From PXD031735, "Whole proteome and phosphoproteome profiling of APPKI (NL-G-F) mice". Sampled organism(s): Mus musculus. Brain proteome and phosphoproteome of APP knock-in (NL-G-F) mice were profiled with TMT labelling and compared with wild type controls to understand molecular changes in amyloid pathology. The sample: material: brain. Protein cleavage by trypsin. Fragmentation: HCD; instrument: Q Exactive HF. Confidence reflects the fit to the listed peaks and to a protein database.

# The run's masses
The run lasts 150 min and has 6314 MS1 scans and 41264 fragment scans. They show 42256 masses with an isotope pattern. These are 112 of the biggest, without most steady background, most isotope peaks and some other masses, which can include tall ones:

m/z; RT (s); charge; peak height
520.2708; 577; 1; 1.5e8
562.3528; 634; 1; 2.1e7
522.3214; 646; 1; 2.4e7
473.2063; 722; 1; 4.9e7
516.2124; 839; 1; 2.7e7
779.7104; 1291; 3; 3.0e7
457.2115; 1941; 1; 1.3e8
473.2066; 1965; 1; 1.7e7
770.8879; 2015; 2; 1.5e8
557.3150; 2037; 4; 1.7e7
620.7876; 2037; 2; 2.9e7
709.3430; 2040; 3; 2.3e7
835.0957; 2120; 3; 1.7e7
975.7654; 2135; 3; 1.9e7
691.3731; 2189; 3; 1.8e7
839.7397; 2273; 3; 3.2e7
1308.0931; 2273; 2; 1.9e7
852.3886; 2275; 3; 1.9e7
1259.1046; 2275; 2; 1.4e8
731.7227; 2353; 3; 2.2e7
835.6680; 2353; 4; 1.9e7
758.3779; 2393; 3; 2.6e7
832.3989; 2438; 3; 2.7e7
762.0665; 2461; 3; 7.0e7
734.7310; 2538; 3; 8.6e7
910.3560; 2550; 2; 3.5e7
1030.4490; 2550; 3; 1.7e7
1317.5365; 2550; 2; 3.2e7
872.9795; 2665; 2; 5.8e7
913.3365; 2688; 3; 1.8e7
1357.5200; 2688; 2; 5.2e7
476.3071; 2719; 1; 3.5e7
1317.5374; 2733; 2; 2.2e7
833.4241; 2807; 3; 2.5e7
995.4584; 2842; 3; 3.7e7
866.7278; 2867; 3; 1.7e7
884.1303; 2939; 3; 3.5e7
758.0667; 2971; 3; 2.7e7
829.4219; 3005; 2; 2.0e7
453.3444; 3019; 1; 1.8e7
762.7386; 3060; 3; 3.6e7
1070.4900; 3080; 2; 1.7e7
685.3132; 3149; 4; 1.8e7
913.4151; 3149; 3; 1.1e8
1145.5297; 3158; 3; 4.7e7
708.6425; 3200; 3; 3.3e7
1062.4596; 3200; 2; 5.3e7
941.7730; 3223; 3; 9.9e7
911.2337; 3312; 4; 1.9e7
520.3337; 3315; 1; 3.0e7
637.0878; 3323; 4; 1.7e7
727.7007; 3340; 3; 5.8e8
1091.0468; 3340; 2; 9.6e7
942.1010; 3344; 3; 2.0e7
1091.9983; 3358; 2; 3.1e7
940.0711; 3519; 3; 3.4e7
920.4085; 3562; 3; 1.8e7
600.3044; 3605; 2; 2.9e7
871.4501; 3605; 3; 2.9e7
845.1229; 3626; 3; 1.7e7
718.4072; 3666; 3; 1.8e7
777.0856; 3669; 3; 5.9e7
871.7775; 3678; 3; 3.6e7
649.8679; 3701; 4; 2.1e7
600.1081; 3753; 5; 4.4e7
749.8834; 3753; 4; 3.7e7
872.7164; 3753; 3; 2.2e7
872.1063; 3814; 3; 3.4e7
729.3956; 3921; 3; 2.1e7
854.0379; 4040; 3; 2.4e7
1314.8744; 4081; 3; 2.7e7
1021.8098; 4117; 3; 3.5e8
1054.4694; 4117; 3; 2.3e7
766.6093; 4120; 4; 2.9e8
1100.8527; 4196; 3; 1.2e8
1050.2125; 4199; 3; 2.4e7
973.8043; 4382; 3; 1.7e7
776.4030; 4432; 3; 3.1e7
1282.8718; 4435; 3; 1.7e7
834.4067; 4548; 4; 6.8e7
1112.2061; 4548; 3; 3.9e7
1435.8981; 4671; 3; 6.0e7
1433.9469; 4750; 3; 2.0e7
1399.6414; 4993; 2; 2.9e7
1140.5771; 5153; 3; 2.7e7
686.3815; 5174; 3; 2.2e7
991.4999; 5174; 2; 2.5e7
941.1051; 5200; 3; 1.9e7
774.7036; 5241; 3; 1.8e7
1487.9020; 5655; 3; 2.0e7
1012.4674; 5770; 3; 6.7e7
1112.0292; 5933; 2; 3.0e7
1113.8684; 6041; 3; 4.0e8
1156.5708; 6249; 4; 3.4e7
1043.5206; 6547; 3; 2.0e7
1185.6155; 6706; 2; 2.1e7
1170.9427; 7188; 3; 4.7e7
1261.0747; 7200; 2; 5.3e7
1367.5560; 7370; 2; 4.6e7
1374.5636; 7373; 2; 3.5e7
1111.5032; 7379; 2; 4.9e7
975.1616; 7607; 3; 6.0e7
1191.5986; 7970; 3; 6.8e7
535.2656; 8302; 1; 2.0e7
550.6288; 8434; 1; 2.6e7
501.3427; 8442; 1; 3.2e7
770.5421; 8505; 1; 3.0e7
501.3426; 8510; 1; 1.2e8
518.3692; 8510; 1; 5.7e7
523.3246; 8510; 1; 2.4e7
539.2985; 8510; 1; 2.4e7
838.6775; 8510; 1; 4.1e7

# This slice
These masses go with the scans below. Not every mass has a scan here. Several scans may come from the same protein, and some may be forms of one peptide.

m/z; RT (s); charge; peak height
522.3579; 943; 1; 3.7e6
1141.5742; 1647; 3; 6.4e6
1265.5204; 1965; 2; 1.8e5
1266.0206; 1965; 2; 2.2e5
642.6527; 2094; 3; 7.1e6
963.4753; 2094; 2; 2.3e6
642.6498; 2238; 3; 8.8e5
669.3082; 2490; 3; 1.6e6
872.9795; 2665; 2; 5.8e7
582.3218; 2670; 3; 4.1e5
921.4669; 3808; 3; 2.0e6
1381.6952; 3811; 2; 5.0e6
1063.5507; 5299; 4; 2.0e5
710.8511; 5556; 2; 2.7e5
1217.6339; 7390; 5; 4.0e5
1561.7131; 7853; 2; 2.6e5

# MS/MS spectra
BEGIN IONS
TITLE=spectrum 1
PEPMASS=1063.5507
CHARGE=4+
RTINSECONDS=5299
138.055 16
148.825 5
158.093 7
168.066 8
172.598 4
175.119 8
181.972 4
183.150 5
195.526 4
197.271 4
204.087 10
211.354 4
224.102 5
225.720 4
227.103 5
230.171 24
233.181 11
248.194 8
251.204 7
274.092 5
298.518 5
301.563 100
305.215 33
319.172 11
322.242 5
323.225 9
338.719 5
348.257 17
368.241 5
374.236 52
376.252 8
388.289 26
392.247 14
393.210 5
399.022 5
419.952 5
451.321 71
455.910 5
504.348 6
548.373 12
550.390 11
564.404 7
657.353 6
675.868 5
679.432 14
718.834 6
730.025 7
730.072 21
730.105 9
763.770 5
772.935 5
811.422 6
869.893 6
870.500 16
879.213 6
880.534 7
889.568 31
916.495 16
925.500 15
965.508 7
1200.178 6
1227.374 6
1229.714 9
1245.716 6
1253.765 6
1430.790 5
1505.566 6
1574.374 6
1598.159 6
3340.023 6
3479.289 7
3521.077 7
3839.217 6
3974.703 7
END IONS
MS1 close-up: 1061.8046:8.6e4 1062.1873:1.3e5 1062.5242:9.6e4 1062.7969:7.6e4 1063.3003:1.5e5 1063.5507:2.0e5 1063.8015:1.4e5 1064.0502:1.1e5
Ranked matches: none found

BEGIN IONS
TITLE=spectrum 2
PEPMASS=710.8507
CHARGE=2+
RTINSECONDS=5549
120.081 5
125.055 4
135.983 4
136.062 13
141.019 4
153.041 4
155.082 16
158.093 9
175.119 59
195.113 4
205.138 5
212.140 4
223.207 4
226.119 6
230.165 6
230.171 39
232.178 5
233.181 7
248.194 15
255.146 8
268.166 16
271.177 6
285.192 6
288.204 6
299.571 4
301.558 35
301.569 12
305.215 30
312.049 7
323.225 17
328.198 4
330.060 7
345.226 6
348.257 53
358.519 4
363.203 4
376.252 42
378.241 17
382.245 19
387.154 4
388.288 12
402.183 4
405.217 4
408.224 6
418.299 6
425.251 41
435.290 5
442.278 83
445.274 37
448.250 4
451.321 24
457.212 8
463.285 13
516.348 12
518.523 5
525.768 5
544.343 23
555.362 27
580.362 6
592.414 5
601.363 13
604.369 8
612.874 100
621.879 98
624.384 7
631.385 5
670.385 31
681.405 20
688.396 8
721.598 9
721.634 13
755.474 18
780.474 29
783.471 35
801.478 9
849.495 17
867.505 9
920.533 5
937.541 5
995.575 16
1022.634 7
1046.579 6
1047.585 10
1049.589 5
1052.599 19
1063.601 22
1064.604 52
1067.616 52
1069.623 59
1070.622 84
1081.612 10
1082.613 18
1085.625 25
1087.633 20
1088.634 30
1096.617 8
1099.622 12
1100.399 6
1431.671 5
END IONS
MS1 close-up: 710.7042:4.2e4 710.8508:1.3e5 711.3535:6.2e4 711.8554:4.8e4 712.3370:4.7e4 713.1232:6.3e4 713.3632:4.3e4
Ranked matches:
1. [+304.2071]-AS[+79.9663]VGS[+79.9663]LPGLR (prob. 99%)
Source protein: G-protein-signaling modulator 1 (Gpsm1, Q6IR34)
Peak labels: y1-NH3 (158.093), y1 (175.119), LPG internal (268.166), y2-NH3 (271.177), y2 (288.204), whole tag (305.215), y3-NH3 (328.198), y3 (345.226), a1 (348.257), b1 (376.252), y4-NH3 (425.251), y4 (442.278), b2-H3PO4 (445.274), b3-H3PO4 (544.343), y5 (555.362), b4-H3PO4 (601.363), y6-H3PO4 (624.384), y7-H3PO4 (681.405), y8-H3PO4 (780.474)

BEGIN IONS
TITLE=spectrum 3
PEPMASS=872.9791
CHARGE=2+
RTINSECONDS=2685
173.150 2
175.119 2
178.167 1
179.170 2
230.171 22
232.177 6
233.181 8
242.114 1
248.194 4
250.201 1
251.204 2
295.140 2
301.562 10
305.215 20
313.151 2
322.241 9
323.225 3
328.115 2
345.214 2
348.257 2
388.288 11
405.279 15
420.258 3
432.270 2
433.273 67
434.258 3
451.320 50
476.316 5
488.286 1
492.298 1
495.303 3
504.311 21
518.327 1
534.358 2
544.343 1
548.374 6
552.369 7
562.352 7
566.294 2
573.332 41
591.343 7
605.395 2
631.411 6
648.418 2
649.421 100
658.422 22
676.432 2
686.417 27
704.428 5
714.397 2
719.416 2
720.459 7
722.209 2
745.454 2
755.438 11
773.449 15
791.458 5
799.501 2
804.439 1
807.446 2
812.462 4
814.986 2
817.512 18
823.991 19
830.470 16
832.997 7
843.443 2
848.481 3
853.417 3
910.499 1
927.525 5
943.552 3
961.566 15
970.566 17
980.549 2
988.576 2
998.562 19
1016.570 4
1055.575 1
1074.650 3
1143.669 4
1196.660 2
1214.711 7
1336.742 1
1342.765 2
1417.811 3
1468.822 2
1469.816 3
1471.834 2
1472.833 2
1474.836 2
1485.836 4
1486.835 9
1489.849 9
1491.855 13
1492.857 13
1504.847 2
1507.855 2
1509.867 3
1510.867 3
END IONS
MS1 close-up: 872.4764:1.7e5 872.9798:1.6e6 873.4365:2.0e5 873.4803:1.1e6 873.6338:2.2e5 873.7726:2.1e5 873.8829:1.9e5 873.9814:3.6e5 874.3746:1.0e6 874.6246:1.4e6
Ranked matches:
1. [+304.2071]-QAS[+79.9663]ISGPAPTK[+304.2071] (prob. 90%)
2. [+304.2071]-QASIS[+79.9663]GPAPTK[+304.2071] (prob. 5%)
Source protein: Synapsin-1 (Syn1, O88935)
Peak labels (top candidate): SGP internal (242.114), whole tag (305.215), SGPA internal (313.151), a1 (405.279), b1 (433.273), y1 (451.320), a2 (476.316), b2 (504.311), y2-H2O (534.358), y2 (552.369), b3-H3PO4 (573.332), y3-H2O (631.411), y3 (649.421), b4-H3PO4 (686.417), y4 (720.459), b5-H3PO4 (773.449), y5-H2O (799.501), y5 (817.512), p-H3PO4(2+) (823.991), b6-H3PO4 (830.470), b5-H2O (853.417), b7-H3PO4 (927.525), y7-H2O (943.552), y7 (961.566), b8-H3PO4 (998.562), y8 (1074.650), y9-H3PO4 (1143.669), b10-H3PO4 (1196.660), y10-H3PO4 (1214.711)

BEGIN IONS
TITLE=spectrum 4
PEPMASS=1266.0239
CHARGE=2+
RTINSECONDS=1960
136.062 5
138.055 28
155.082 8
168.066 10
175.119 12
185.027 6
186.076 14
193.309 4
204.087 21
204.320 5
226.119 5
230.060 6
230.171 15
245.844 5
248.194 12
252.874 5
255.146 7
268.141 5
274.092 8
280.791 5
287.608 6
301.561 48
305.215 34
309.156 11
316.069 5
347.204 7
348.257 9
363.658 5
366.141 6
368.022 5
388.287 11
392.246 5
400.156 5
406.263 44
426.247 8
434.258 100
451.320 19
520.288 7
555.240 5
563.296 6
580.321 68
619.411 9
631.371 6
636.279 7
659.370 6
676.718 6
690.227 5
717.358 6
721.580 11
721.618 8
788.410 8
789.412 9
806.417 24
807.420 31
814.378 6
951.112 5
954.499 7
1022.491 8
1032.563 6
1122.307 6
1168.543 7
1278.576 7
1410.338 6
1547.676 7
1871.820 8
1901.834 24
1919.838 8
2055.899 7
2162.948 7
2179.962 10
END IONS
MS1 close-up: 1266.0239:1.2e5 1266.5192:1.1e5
Ranked matches:
1. [+304.2071]-EPGAEAES[+79.9663]GS[+79.9663]ESEPEPGPGPR with an M+1 precursor (prob. 80%)
Source protein: Protein unc-119 homolog A (Unc119, Q9Z2R6), if the peptide is right
Peak labels: y1 (175.119), PGA internal (226.119), y2-NH3 (255.146), whole tag (305.215), PGPG internal (309.156), a1 (406.263), y4 (426.247), b1 (434.258), PGAEAE internal (555.240), y6-NH3 (563.296), y6 (580.321), a4 (631.371), b4 (659.370), b5 (788.410), b5 M+1 (789.412), y8 (806.417), y8 M+1 (807.420), y10 (1022.491)

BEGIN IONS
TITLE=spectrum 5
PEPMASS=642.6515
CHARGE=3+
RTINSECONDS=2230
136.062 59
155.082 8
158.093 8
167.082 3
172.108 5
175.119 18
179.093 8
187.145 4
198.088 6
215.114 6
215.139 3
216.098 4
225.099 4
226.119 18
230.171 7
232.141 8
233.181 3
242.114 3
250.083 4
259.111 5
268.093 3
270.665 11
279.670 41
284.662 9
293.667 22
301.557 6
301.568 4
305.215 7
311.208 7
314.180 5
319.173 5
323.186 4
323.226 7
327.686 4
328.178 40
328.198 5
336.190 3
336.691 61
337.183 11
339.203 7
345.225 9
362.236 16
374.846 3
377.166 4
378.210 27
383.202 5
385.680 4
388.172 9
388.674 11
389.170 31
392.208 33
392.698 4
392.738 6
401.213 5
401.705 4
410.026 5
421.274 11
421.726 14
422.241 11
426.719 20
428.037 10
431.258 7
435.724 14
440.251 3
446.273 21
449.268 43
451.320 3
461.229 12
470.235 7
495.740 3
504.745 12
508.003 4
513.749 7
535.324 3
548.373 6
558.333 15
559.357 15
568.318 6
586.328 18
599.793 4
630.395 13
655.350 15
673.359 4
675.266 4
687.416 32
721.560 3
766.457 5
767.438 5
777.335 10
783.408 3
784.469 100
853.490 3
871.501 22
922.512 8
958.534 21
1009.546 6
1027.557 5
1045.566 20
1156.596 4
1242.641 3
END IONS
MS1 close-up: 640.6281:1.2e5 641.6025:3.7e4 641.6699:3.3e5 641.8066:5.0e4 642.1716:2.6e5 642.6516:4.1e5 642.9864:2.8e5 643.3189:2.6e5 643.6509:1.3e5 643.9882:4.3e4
Ranked matches:
1. [+304.2071]-GSHS[+79.9663]QSSSPGALTLGR (prob. 95%)
2. [+304.2071]-GSHSQS[+79.9663]SSPGALTLGR (prob. 5%)
Source protein: Synapsin-1 (Syn1, O88935)
Peak labels (top candidate): PG internal (155.082), y1-NH3 (158.093), y1 (175.119), LT-CO internal (187.145), QS-H2O internal (198.088), y2-NH3 (215.114), LT internal (215.139), QS internal (216.098), SH internal (225.099), PGA internal (226.119), y2 (232.141), SPG internal (242.114), b3-H2O(2+) (284.662), b3(2+) (293.667), whole tag (305.215), b4-H3PO4(2+) (328.178), y3-NH3 (328.198), PGAL internal (339.203), y3 (345.225), b1 (362.236), b4(2+) (377.166), b5-H3PO4(2+) (392.208), y8(2+) (392.738), a2 (421.274), b2-H2O (431.258), b6-H3PO4(2+) (435.724), PGALT internal (440.251), y4 (446.273), b2 (449.268), a3 (558.333), y5 (559.357), b3-H2O (568.318), b3 (586.328), b10-H3PO4(2+) (599.793), y6 (630.395), b4-H3PO4 (655.350), y7 (687.416), y8-H2O (766.457), y8-NH3 (767.438), b5-H3PO4 (783.408), y8 (784.469), y9-H2O (853.490), y9 (871.501), y10 (958.534), y11-H2O (1027.557), y11 (1045.566), y12-NH3 (1156.596), y13-H3PO4 (1242.641)

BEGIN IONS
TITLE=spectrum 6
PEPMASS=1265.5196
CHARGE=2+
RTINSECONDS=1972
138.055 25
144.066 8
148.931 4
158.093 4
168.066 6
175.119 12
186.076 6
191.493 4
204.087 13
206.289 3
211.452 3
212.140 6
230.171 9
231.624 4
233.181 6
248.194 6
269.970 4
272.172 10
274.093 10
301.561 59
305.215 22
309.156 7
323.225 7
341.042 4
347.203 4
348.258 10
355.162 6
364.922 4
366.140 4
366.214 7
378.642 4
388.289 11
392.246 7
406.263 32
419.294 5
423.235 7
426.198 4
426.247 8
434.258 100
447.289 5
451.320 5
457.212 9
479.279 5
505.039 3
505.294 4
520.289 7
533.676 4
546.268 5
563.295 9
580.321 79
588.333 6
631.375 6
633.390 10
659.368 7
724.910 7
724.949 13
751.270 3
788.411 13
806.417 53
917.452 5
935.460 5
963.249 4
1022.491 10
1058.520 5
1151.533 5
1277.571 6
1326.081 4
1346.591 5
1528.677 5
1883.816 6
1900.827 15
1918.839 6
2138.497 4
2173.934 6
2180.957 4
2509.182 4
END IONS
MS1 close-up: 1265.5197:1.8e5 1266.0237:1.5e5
Ranked matches:
1. [+304.2071]-EPGAEAES[+79.9663]GS[+79.9663]ESEPEPGPGPR (prob. 99%)
Source protein: Protein unc-119 homolog A (Unc119, Q9Z2R6)
Peak labels: y1-NH3 (158.093), y1 (175.119), y2 (272.172), whole tag (305.215), PGPG internal (309.156), PGAE internal (355.162), a1 (406.263), PGAEA internal (426.198), y4 (426.247), b1 (434.258), y6-NH3 (563.295), y6 (580.321), b3 (588.333), a4 (631.375), b4 (659.368), b5 (788.411), y8 (806.417), y9-H2O (917.452), y9 (935.460), y10 (1022.491), y11 (1151.533), y13-H3PO4 (1277.571)

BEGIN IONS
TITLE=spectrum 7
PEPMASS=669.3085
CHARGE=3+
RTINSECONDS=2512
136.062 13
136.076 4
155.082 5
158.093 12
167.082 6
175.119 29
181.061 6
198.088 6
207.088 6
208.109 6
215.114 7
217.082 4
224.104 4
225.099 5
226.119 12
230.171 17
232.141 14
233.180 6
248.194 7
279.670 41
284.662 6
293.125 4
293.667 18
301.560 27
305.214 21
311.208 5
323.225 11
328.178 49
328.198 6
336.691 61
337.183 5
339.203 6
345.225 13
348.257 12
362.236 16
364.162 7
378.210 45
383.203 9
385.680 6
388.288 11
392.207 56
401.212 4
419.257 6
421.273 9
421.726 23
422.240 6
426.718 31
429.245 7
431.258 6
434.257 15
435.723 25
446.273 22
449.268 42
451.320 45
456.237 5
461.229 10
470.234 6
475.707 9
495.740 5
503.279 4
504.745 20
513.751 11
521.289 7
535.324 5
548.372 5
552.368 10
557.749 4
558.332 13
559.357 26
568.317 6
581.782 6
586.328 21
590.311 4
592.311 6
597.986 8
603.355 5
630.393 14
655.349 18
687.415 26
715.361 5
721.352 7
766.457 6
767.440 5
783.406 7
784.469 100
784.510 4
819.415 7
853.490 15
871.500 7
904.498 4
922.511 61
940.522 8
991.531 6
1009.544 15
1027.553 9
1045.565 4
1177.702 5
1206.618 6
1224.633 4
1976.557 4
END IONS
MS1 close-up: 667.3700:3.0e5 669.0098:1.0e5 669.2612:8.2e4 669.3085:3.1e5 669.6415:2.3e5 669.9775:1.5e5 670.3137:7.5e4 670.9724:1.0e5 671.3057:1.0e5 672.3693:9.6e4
Relative to scan 5, the neutral mass is about 79.97 Da heavier. Recurring here: that scan's y1, y2, y3, y4, y5, y6, y7 and y8.
Ranked matches:
1. [+304.2071]-GSHS[+79.9663]QSSS[+79.9663]PGALTLGR (prob. 50%)
2. [+304.2071]-GSHS[+79.9663]QSS[+79.9663]SPGALTLGR (prob. 40%)
3. [+304.2071]-GSHS[+79.9663]QS[+79.9663]SSPGALTLGR (prob. 5%)
Source protein: Synapsin-1 (Syn1, O88935)
Peak labels (top candidate): PG internal (155.082), y1-NH3 (158.093), y1 (175.119), SH-H2O internal (207.088), y2-NH3 (215.114), SH internal (225.099), PGA internal (226.119), y2 (232.141), b3-H2O(2+) (284.662), b3(2+) (293.667), whole tag (305.214), b4-H3PO4(2+) (328.178), y3-NH3 (328.198), PGAL internal (339.203), y3 (345.225), b1 (362.236), b5-H3PO4(2+) (392.207), a2 (421.273), y4-NH3 (429.245), b2-H2O (431.258), b6-H3PO4(2+) (435.723), y4 (446.273), b2 (449.268), b6-H2O(2+) (475.707), a3 (558.332), y5 (559.357), b3-H2O (568.317), b3 (586.328), y6 (630.393), b4-H3PO4 (655.349), y7 (687.415), y8-H2O (766.457), y8-NH3 (767.440), b5-H3PO4 (783.406), y8 (784.469), y9-H3PO4 (853.490), y10-H3PO4 (940.522), y11-H3PO4 (1027.553)

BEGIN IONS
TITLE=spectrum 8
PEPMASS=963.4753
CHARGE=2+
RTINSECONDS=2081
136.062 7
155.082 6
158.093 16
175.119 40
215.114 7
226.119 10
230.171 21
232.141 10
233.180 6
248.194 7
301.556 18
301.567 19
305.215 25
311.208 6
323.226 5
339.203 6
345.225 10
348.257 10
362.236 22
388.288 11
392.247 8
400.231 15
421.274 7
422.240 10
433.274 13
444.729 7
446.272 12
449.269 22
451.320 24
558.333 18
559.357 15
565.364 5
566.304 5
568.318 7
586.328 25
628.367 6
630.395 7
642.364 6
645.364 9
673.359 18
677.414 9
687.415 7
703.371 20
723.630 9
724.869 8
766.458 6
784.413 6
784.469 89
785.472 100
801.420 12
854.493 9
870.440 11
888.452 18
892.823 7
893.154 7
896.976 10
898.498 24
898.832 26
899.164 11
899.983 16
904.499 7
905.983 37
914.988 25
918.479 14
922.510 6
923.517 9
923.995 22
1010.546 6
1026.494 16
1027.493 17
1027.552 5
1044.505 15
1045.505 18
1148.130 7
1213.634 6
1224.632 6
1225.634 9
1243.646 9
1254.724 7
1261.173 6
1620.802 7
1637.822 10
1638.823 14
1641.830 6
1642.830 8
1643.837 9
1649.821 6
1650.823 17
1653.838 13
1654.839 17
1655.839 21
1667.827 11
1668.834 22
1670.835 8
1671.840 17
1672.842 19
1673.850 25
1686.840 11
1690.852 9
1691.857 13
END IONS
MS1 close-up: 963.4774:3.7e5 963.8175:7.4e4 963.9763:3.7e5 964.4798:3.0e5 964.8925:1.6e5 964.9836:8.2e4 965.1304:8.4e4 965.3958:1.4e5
The same neutral mass as scan 5, in a different charge state, but 2 min earlier. A modification may sit on another residue here, which would move the fragments between the two sites. Shared peaks include scan 5's y1, y2, y3, y4, y5, y6, y7 and y8.
Ranked matches:
1. [+304.2071]-GSHSQSSS[+79.9663]PGALTLGR (prob. 95%)
Source protein: Synapsin-1 (Syn1, O88935)
Peak labels: y1-NH3 (158.093), y1 (175.119), y2-NH3 (215.114), PGA internal (226.119), y2 (232.141), whole tag (305.215), PGAL internal (339.203), y3 (345.225), b1 (362.236), a2 (421.274), y4 (446.272), b2 (449.269), a3 (558.333), y5 (559.357), b3-H2O (568.318), b3 (586.328), y6 (630.395), a4 (645.364), b4 (673.359), y7 (687.415), y8-H2O (766.458), y8 (784.469), b5 (801.420), b6-H2O (870.440), b6 (888.452), y11-H3PO4 (1027.552), b8-H3PO4 (1044.505), b8-H3PO4 M+1 (1045.505)

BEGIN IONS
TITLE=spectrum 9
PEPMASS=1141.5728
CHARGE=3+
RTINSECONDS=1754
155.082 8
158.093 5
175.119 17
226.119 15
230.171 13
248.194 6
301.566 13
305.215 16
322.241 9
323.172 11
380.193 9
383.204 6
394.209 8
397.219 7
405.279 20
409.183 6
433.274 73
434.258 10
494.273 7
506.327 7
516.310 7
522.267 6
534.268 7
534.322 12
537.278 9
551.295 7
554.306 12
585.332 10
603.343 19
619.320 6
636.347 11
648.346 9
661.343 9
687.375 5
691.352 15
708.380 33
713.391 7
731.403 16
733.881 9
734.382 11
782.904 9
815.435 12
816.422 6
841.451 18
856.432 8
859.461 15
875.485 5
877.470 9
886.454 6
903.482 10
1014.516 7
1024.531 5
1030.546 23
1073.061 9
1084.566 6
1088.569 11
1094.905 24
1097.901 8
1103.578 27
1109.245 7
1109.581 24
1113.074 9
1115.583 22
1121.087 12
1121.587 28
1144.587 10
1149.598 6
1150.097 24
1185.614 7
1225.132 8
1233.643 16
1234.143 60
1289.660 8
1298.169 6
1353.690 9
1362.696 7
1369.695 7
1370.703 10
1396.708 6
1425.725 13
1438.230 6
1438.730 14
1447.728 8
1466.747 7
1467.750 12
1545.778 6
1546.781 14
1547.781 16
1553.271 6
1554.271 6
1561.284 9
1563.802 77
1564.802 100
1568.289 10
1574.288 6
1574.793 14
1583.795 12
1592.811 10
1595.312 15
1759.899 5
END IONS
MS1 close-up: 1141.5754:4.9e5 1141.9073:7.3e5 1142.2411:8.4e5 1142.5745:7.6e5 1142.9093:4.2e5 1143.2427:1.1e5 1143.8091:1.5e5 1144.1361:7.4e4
Ranked matches:
1. [+304.2071]-QTS[+79.9663]QQPAGPPAQQRPPPQGGPPQPGPGPQR (prob. 98%)
Source protein: Synapsin-1 (Syn1, O88935)
Peak labels: y1-NH3 (158.093), y1 (175.119), PAG internal (226.119), whole tag (305.215), PPQ internal (323.172), PPQG internal (380.193), y3-NH3 (383.204), PPAQ internal (394.209), a1 (405.279), b1 (433.274), a2 (506.327), b2-H2O (516.310), PPAQQ internal (522.267), PPPQGG internal (534.268), b2 (534.322), y5-NH3 (537.278), y5 (554.306), b3-H3PO4 (603.343), y7-NH3 (691.352), y7 (708.380), b4-H3PO4 (731.403), y15(2+) (733.881), y15(2+) M+1 (734.382), b5-H3PO4 (859.461), y10 (1030.546), b8-H3PO4 (1084.566), y22(2+) (1121.087), y22(2+) M+1 (1121.587), y12 (1144.587), y23(2+) (1149.598), y25-NH3(2+) (1225.132), y25(2+) (1233.643), y14 (1369.695), y14 M+1 (1370.703), y15 (1466.747), y16-NH3 (1546.781), y16-NH3 M+1 (1547.781), y16 (1563.802), y16 M+1 (1564.802)

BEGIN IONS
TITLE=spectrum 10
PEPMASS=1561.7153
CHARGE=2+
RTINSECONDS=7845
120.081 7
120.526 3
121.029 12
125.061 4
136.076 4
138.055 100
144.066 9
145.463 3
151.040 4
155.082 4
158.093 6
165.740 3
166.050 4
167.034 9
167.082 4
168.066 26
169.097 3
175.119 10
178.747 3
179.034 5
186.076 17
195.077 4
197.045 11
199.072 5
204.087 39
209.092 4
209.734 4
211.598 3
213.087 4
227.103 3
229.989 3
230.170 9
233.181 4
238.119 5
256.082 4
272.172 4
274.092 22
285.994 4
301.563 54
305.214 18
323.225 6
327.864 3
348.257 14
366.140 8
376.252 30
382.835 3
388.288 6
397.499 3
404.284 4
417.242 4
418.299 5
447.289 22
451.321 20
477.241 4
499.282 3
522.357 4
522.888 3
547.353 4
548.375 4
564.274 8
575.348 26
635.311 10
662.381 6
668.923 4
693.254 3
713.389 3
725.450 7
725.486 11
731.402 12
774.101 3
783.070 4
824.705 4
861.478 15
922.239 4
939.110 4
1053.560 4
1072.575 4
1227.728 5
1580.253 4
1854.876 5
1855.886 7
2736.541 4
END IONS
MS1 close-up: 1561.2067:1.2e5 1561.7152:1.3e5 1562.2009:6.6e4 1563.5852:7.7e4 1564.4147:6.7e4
Ranked matches:
1. [+304.2071]-AAQSS[+79.9663]VTAS[+79.9663]PQTEEFFDLIASSQSR with an M+1 precursor (prob. 65%)
2. [+304.2071]-AAQSS[+79.9663]VT[+79.9663]ASPQTEEFFDLIASSQSR with an M+1 precursor (prob. 10%)
3. [+304.2071]-AAQSSVT[+79.9663]AS[+79.9663]PQTEEFFDLIASSQSR with an M+1 precursor (prob. 10%)
Source protein: G-protein-signaling modulator 1 (Gpsm1, Q6IR34)
Peak labels (top candidate): Imm-F (120.081), y1-NH3 (158.093), y1 (175.119), whole tag (305.214), a1 (348.257), b1 (376.252), b2 (447.289), y4 (477.241), a3 (547.353), y5 (564.274), b3 (575.348), y6 (635.311), b4 (662.381), b5-H3PO4 (731.402), y8 (861.478), y16 (1854.876), y16 M+1 (1855.886)

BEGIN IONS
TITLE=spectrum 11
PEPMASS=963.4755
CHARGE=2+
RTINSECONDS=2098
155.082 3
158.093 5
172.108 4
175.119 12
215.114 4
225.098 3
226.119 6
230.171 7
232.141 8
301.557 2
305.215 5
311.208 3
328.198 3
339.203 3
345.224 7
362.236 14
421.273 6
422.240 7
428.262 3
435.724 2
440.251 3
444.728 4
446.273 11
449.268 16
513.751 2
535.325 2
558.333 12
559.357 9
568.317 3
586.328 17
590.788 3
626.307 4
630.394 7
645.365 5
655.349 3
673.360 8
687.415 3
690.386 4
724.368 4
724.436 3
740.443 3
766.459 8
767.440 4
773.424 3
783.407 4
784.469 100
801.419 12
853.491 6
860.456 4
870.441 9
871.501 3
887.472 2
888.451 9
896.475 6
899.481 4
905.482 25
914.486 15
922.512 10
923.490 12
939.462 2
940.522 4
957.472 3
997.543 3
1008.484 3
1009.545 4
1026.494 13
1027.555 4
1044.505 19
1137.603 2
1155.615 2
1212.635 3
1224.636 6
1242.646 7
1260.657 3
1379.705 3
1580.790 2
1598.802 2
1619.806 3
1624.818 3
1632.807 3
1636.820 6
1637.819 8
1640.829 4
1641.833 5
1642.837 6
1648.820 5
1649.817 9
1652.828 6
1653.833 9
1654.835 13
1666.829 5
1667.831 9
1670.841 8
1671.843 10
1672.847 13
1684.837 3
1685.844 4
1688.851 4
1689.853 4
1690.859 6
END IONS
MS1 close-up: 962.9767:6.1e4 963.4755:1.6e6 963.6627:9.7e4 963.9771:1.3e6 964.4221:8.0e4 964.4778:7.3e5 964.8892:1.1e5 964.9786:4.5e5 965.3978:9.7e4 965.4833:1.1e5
The same precursor as scan 8 and at about the same time. Shared peaks include scan 8's y1, y2, y3, y4, y5, y6, y7 and y8.
Ranked matches:
1. [+304.2071]-GSHSQSSS[+79.9663]PGALTLGR (prob. 90%)
2. [+304.2071]-GSHSQSS[+79.9663]SPGALTLGR (prob. 5%)
Source protein: Synapsin-1 (Syn1, O88935)
Peak labels (top candidate): PG internal (155.082), y1-NH3 (158.093), y1 (175.119), y2-NH3 (215.114), SH internal (225.098), PGA internal (226.119), y2 (232.141), whole tag (305.215), y3-NH3 (328.198), PGAL internal (339.203), y3 (345.224), b1 (362.236), a2 (421.273), y4-H2O (428.262), PGALT internal (440.251), y4 (446.273), b2 (449.268), a3 (558.333), y5 (559.357), b3-H2O (568.317), b3 (586.328), y6 (630.394), a4 (645.365), b4-H2O (655.349), b4 (673.360), y7 (687.415), y8-H2O (766.459), y8-NH3 (767.440), a5 (773.424), b5-H2O (783.407), y8 (784.469), b5 (801.419), y9-H3PO4 (853.491), a6 (860.456), b6-H2O (870.441), b6 (888.451), p-H3PO4(2+) (914.486), y10-H3PO4 (940.522), b7-H2O (957.472), y11-H3PO4 (1027.555), b8-H3PO4 (1044.505), y12-H3PO4 (1155.615), y13-H3PO4 (1242.646), y14-H3PO4 (1379.705)

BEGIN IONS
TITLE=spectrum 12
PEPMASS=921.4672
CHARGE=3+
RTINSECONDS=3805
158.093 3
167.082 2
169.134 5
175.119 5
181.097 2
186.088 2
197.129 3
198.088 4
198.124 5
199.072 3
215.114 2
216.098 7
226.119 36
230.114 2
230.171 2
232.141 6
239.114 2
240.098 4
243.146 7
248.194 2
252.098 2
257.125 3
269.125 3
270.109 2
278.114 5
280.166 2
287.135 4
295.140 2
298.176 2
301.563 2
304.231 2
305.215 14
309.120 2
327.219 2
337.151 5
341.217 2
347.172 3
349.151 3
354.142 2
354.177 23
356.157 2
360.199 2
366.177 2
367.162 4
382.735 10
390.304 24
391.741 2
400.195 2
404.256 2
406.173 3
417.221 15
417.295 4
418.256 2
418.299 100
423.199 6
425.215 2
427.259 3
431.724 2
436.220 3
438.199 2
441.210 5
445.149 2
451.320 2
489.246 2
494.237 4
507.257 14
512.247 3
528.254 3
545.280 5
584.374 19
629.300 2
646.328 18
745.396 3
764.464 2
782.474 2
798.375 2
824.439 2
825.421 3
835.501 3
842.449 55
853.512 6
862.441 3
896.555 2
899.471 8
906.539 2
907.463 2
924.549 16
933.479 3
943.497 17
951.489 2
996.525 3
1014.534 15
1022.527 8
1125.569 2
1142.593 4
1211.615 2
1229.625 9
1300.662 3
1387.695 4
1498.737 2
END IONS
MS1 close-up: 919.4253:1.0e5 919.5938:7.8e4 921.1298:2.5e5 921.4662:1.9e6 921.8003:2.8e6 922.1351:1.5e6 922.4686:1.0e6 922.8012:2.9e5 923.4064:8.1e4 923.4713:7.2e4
Ranked matches:
1. [+304.2071]-LPS[+79.9663]PTAAPQQSASQATPVTQGQGR (prob. 99%)
Source protein: Synapsin-1 (Syn1, O88935)
Peak labels: y1-NH3 (158.093), PV-CO internal (169.134), y1 (175.119), QG internal (186.088), PV internal (197.129), QS-H2O internal (198.088), PQ-CO internal (198.124), y2-NH3 (215.114), QS internal (216.098), PQ internal (226.119), TQ internal (230.114), y2 (232.141), QQ internal (257.125), QSA-H2O internal (269.125), TPV-H2O internal (280.166), QSA internal (287.135), TPV internal (298.176), whole tag (305.215), PQQ internal (354.177), y3 (360.199), a1 (390.304), y4-NH3 (400.195), y4 (417.221), b1 (418.299), APQQ internal (425.215), PQQS internal (441.210), PQQSA internal (512.247), y5-NH3 (528.254), y5 (545.280), b3-H3PO4 (584.374), y6-NH3 (629.300), y6 (646.328), y7 (745.396), b5-H3PO4 (782.474), y8-H2O (824.439), y8-NH3 (825.421), y8 (842.449), b6-H3PO4 (853.512), b5-H2O (862.441), b7-H3PO4 (924.549), b6-H2O (933.479), y9 (943.497), b6 (951.489), y10-H2O (996.525), y10 (1014.534), b7 (1022.527), y11-NH3 (1125.569), y11 (1142.593), y12-H2O (1211.615), y12 (1229.625), y13 (1300.662), y14 (1387.695), y15-NH3 (1498.737)

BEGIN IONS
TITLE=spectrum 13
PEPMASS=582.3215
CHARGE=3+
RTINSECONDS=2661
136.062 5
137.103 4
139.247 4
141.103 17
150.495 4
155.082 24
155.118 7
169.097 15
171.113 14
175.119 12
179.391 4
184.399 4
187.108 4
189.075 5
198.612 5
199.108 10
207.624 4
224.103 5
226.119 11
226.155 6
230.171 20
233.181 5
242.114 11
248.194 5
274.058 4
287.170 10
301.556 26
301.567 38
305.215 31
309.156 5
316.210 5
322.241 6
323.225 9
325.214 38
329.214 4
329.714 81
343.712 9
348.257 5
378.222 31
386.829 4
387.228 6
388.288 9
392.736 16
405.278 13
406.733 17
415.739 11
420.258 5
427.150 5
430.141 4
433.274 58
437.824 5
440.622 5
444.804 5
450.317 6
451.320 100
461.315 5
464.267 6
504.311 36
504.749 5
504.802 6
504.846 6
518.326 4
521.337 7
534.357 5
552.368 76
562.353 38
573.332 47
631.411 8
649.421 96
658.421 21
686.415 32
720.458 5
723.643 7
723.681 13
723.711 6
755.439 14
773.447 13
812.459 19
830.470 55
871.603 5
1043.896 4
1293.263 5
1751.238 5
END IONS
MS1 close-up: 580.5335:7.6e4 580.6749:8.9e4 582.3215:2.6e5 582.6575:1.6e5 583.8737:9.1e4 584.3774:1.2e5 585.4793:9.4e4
The same neutral mass as scan 3, at another charge and at about the same time. Shared peaks include that scan's b1, b2, y1, y2, y3 and y4.
Ranked matches:
1. [+304.2071]-QAS[+79.9663]ISGPAPTK[+304.2071] (prob. 99%)
Source protein: Synapsin-1 (Syn1, O88935)
Peak labels: PA-CO internal (141.103), GP internal (155.082), PA internal (169.097), PT-CO internal (171.113), PT internal (199.108), SGP-H2O internal (224.103), GPA internal (226.119), SGP internal (242.114), whole tag (305.215), y3-H2O(2+) (316.210), y3(2+) (325.214), a1 (405.278), b1 (433.274), y1 (451.320), b2 (504.311), y2-H2O (534.357), y2 (552.368), b3-H3PO4 (573.332), y3-H2O (631.411), y3 (649.421), b4-H3PO4 (686.415), y4 (720.458), b5-H3PO4 (773.447), b6-H3PO4 (830.470)

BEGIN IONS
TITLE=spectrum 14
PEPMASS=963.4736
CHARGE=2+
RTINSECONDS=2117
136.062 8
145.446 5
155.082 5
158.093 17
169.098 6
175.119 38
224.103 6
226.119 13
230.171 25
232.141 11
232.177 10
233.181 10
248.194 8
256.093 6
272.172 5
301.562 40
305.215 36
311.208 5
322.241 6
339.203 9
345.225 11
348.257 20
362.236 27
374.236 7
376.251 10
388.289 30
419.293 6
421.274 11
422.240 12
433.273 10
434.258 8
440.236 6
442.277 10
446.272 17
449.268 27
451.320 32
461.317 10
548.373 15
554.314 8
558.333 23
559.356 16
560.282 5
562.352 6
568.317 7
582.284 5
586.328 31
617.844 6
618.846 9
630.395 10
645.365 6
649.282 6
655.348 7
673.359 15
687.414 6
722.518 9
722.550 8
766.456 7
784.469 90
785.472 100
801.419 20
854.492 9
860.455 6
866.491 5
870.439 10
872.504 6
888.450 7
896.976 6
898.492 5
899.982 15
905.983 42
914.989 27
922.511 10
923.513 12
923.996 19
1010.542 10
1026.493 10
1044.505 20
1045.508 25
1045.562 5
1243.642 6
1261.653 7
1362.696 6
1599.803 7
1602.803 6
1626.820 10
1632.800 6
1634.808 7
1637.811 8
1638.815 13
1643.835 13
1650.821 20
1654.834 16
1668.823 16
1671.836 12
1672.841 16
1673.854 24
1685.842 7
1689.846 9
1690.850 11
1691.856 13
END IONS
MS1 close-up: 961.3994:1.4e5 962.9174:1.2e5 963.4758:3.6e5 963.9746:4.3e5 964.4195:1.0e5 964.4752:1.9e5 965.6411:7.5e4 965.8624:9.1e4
Same neutral mass as scan 5, at another charge, but 2 min earlier. A modification may sit on another residue here, which would move the fragments between the two sites. The peaks in common include that scan's y1, y2, y3, y4, y5, y6, y7 and y8.
Ranked matches:
1. [+304.2071]-GSHSQSSS[+79.9663]PGALTLGR (prob. 95%)
2. [+304.2071]-GSHSQSS[+79.9663]SPGALTLGR (prob. 5%)
Source protein: Synapsin-1 (Syn1, O88935)
Peak labels (top candidate): y1-NH3 (158.093), y1 (175.119), PGA internal (226.119), y2 (232.141), whole tag (305.215), PGAL internal (339.203), y3 (345.225), b1 (362.236), a2 (421.274), y4 (446.272), b2 (449.268), a3 (558.333), y5 (559.356), b3-H2O (568.317), b3 (586.328), y6 (630.395), a4 (645.365), b4-H2O (655.348), b4 (673.359), y7 (687.414), y8-H2O (766.456), y8 (784.469), b5 (801.419), a6 (860.455), b6-H2O (870.439), b6 (888.450), b8-H3PO4 (1044.505), b8-H3PO4 M+1 (1045.508)

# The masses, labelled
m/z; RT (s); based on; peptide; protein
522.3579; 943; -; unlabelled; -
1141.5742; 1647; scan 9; [+304.2071]-QTS[+79.9663]QQPAGPPAQQRPPPQGGPPQPGPGPQR; Syn1
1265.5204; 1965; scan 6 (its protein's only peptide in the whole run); [+304.2071]-EPGAEAES[+79.9663]GS[+79.9663]ESEPEPGPGPR; Unc119 (rests on one peptide)
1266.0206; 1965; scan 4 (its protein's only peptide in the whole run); [+304.2071]-EPGAEAES[+79.9663]GS[+79.9663]ESEPEPGPGPR with an M+1 precursor (uncertain); Unc119, if the peptide is right (rests on one peptide)
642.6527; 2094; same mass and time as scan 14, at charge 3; [+304.2071]-GSHSQSSS[+79.9663]PGALTLGR (site uncertain); Syn1
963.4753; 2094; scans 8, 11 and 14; [+304.2071]-GSHSQSSS[+79.9663]PGALTLGR; Syn1
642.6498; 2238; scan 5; [+304.2071]-GSHS[+79.9663]QSSSPGALTLGR (site uncertain); Syn1
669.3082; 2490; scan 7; [+304.2071]-GSHS[+79.9663]QSSS[+79.9663]PGALTLGR (site uncertain); Syn1
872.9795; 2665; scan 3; [+304.2071]-QAS[+79.9663]ISGPAPTK[+304.2071] (site uncertain); Syn1
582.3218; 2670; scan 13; [+304.2071]-QAS[+79.9663]ISGPAPTK[+304.2071]; Syn1
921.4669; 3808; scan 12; [+304.2071]-LPS[+79.9663]PTAAPQQSASQATPVTQGQGR; Syn1
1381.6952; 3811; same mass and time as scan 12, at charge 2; [+304.2071]-LPS[+79.9663]PTAAPQQSASQATPVTQGQGR; Syn1
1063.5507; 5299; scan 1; unlabelled; -
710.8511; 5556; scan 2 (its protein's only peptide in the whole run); [+304.2071]-AS[+79.9663]VGS[+79.9663]LPGLR; Gpsm1 (rests on one peptide)
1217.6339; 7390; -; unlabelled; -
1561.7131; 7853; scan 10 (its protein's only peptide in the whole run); [+304.2071]-AAQSS[+79.9663]VTAS[+79.9663]PQTEEFFDLIASSQSR with an M+1 precursor (site uncertain); Gpsm1 (rests on one peptide)

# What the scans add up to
- Scans 2 and 10: 2 peptides of G-protein-signaling modulator 1 (Gpsm1, Q6IR34). These scans cover residues 535-559 and 566-575 of its 673 residues.
- Scans 3, 5, 7, 8, 9, 11, 12, 13 and 14: 4 peptides of Synapsin-1 (Syn1, O88935). These scans cover residues 431-476, 508-531 and 566-576 of its 706 residues.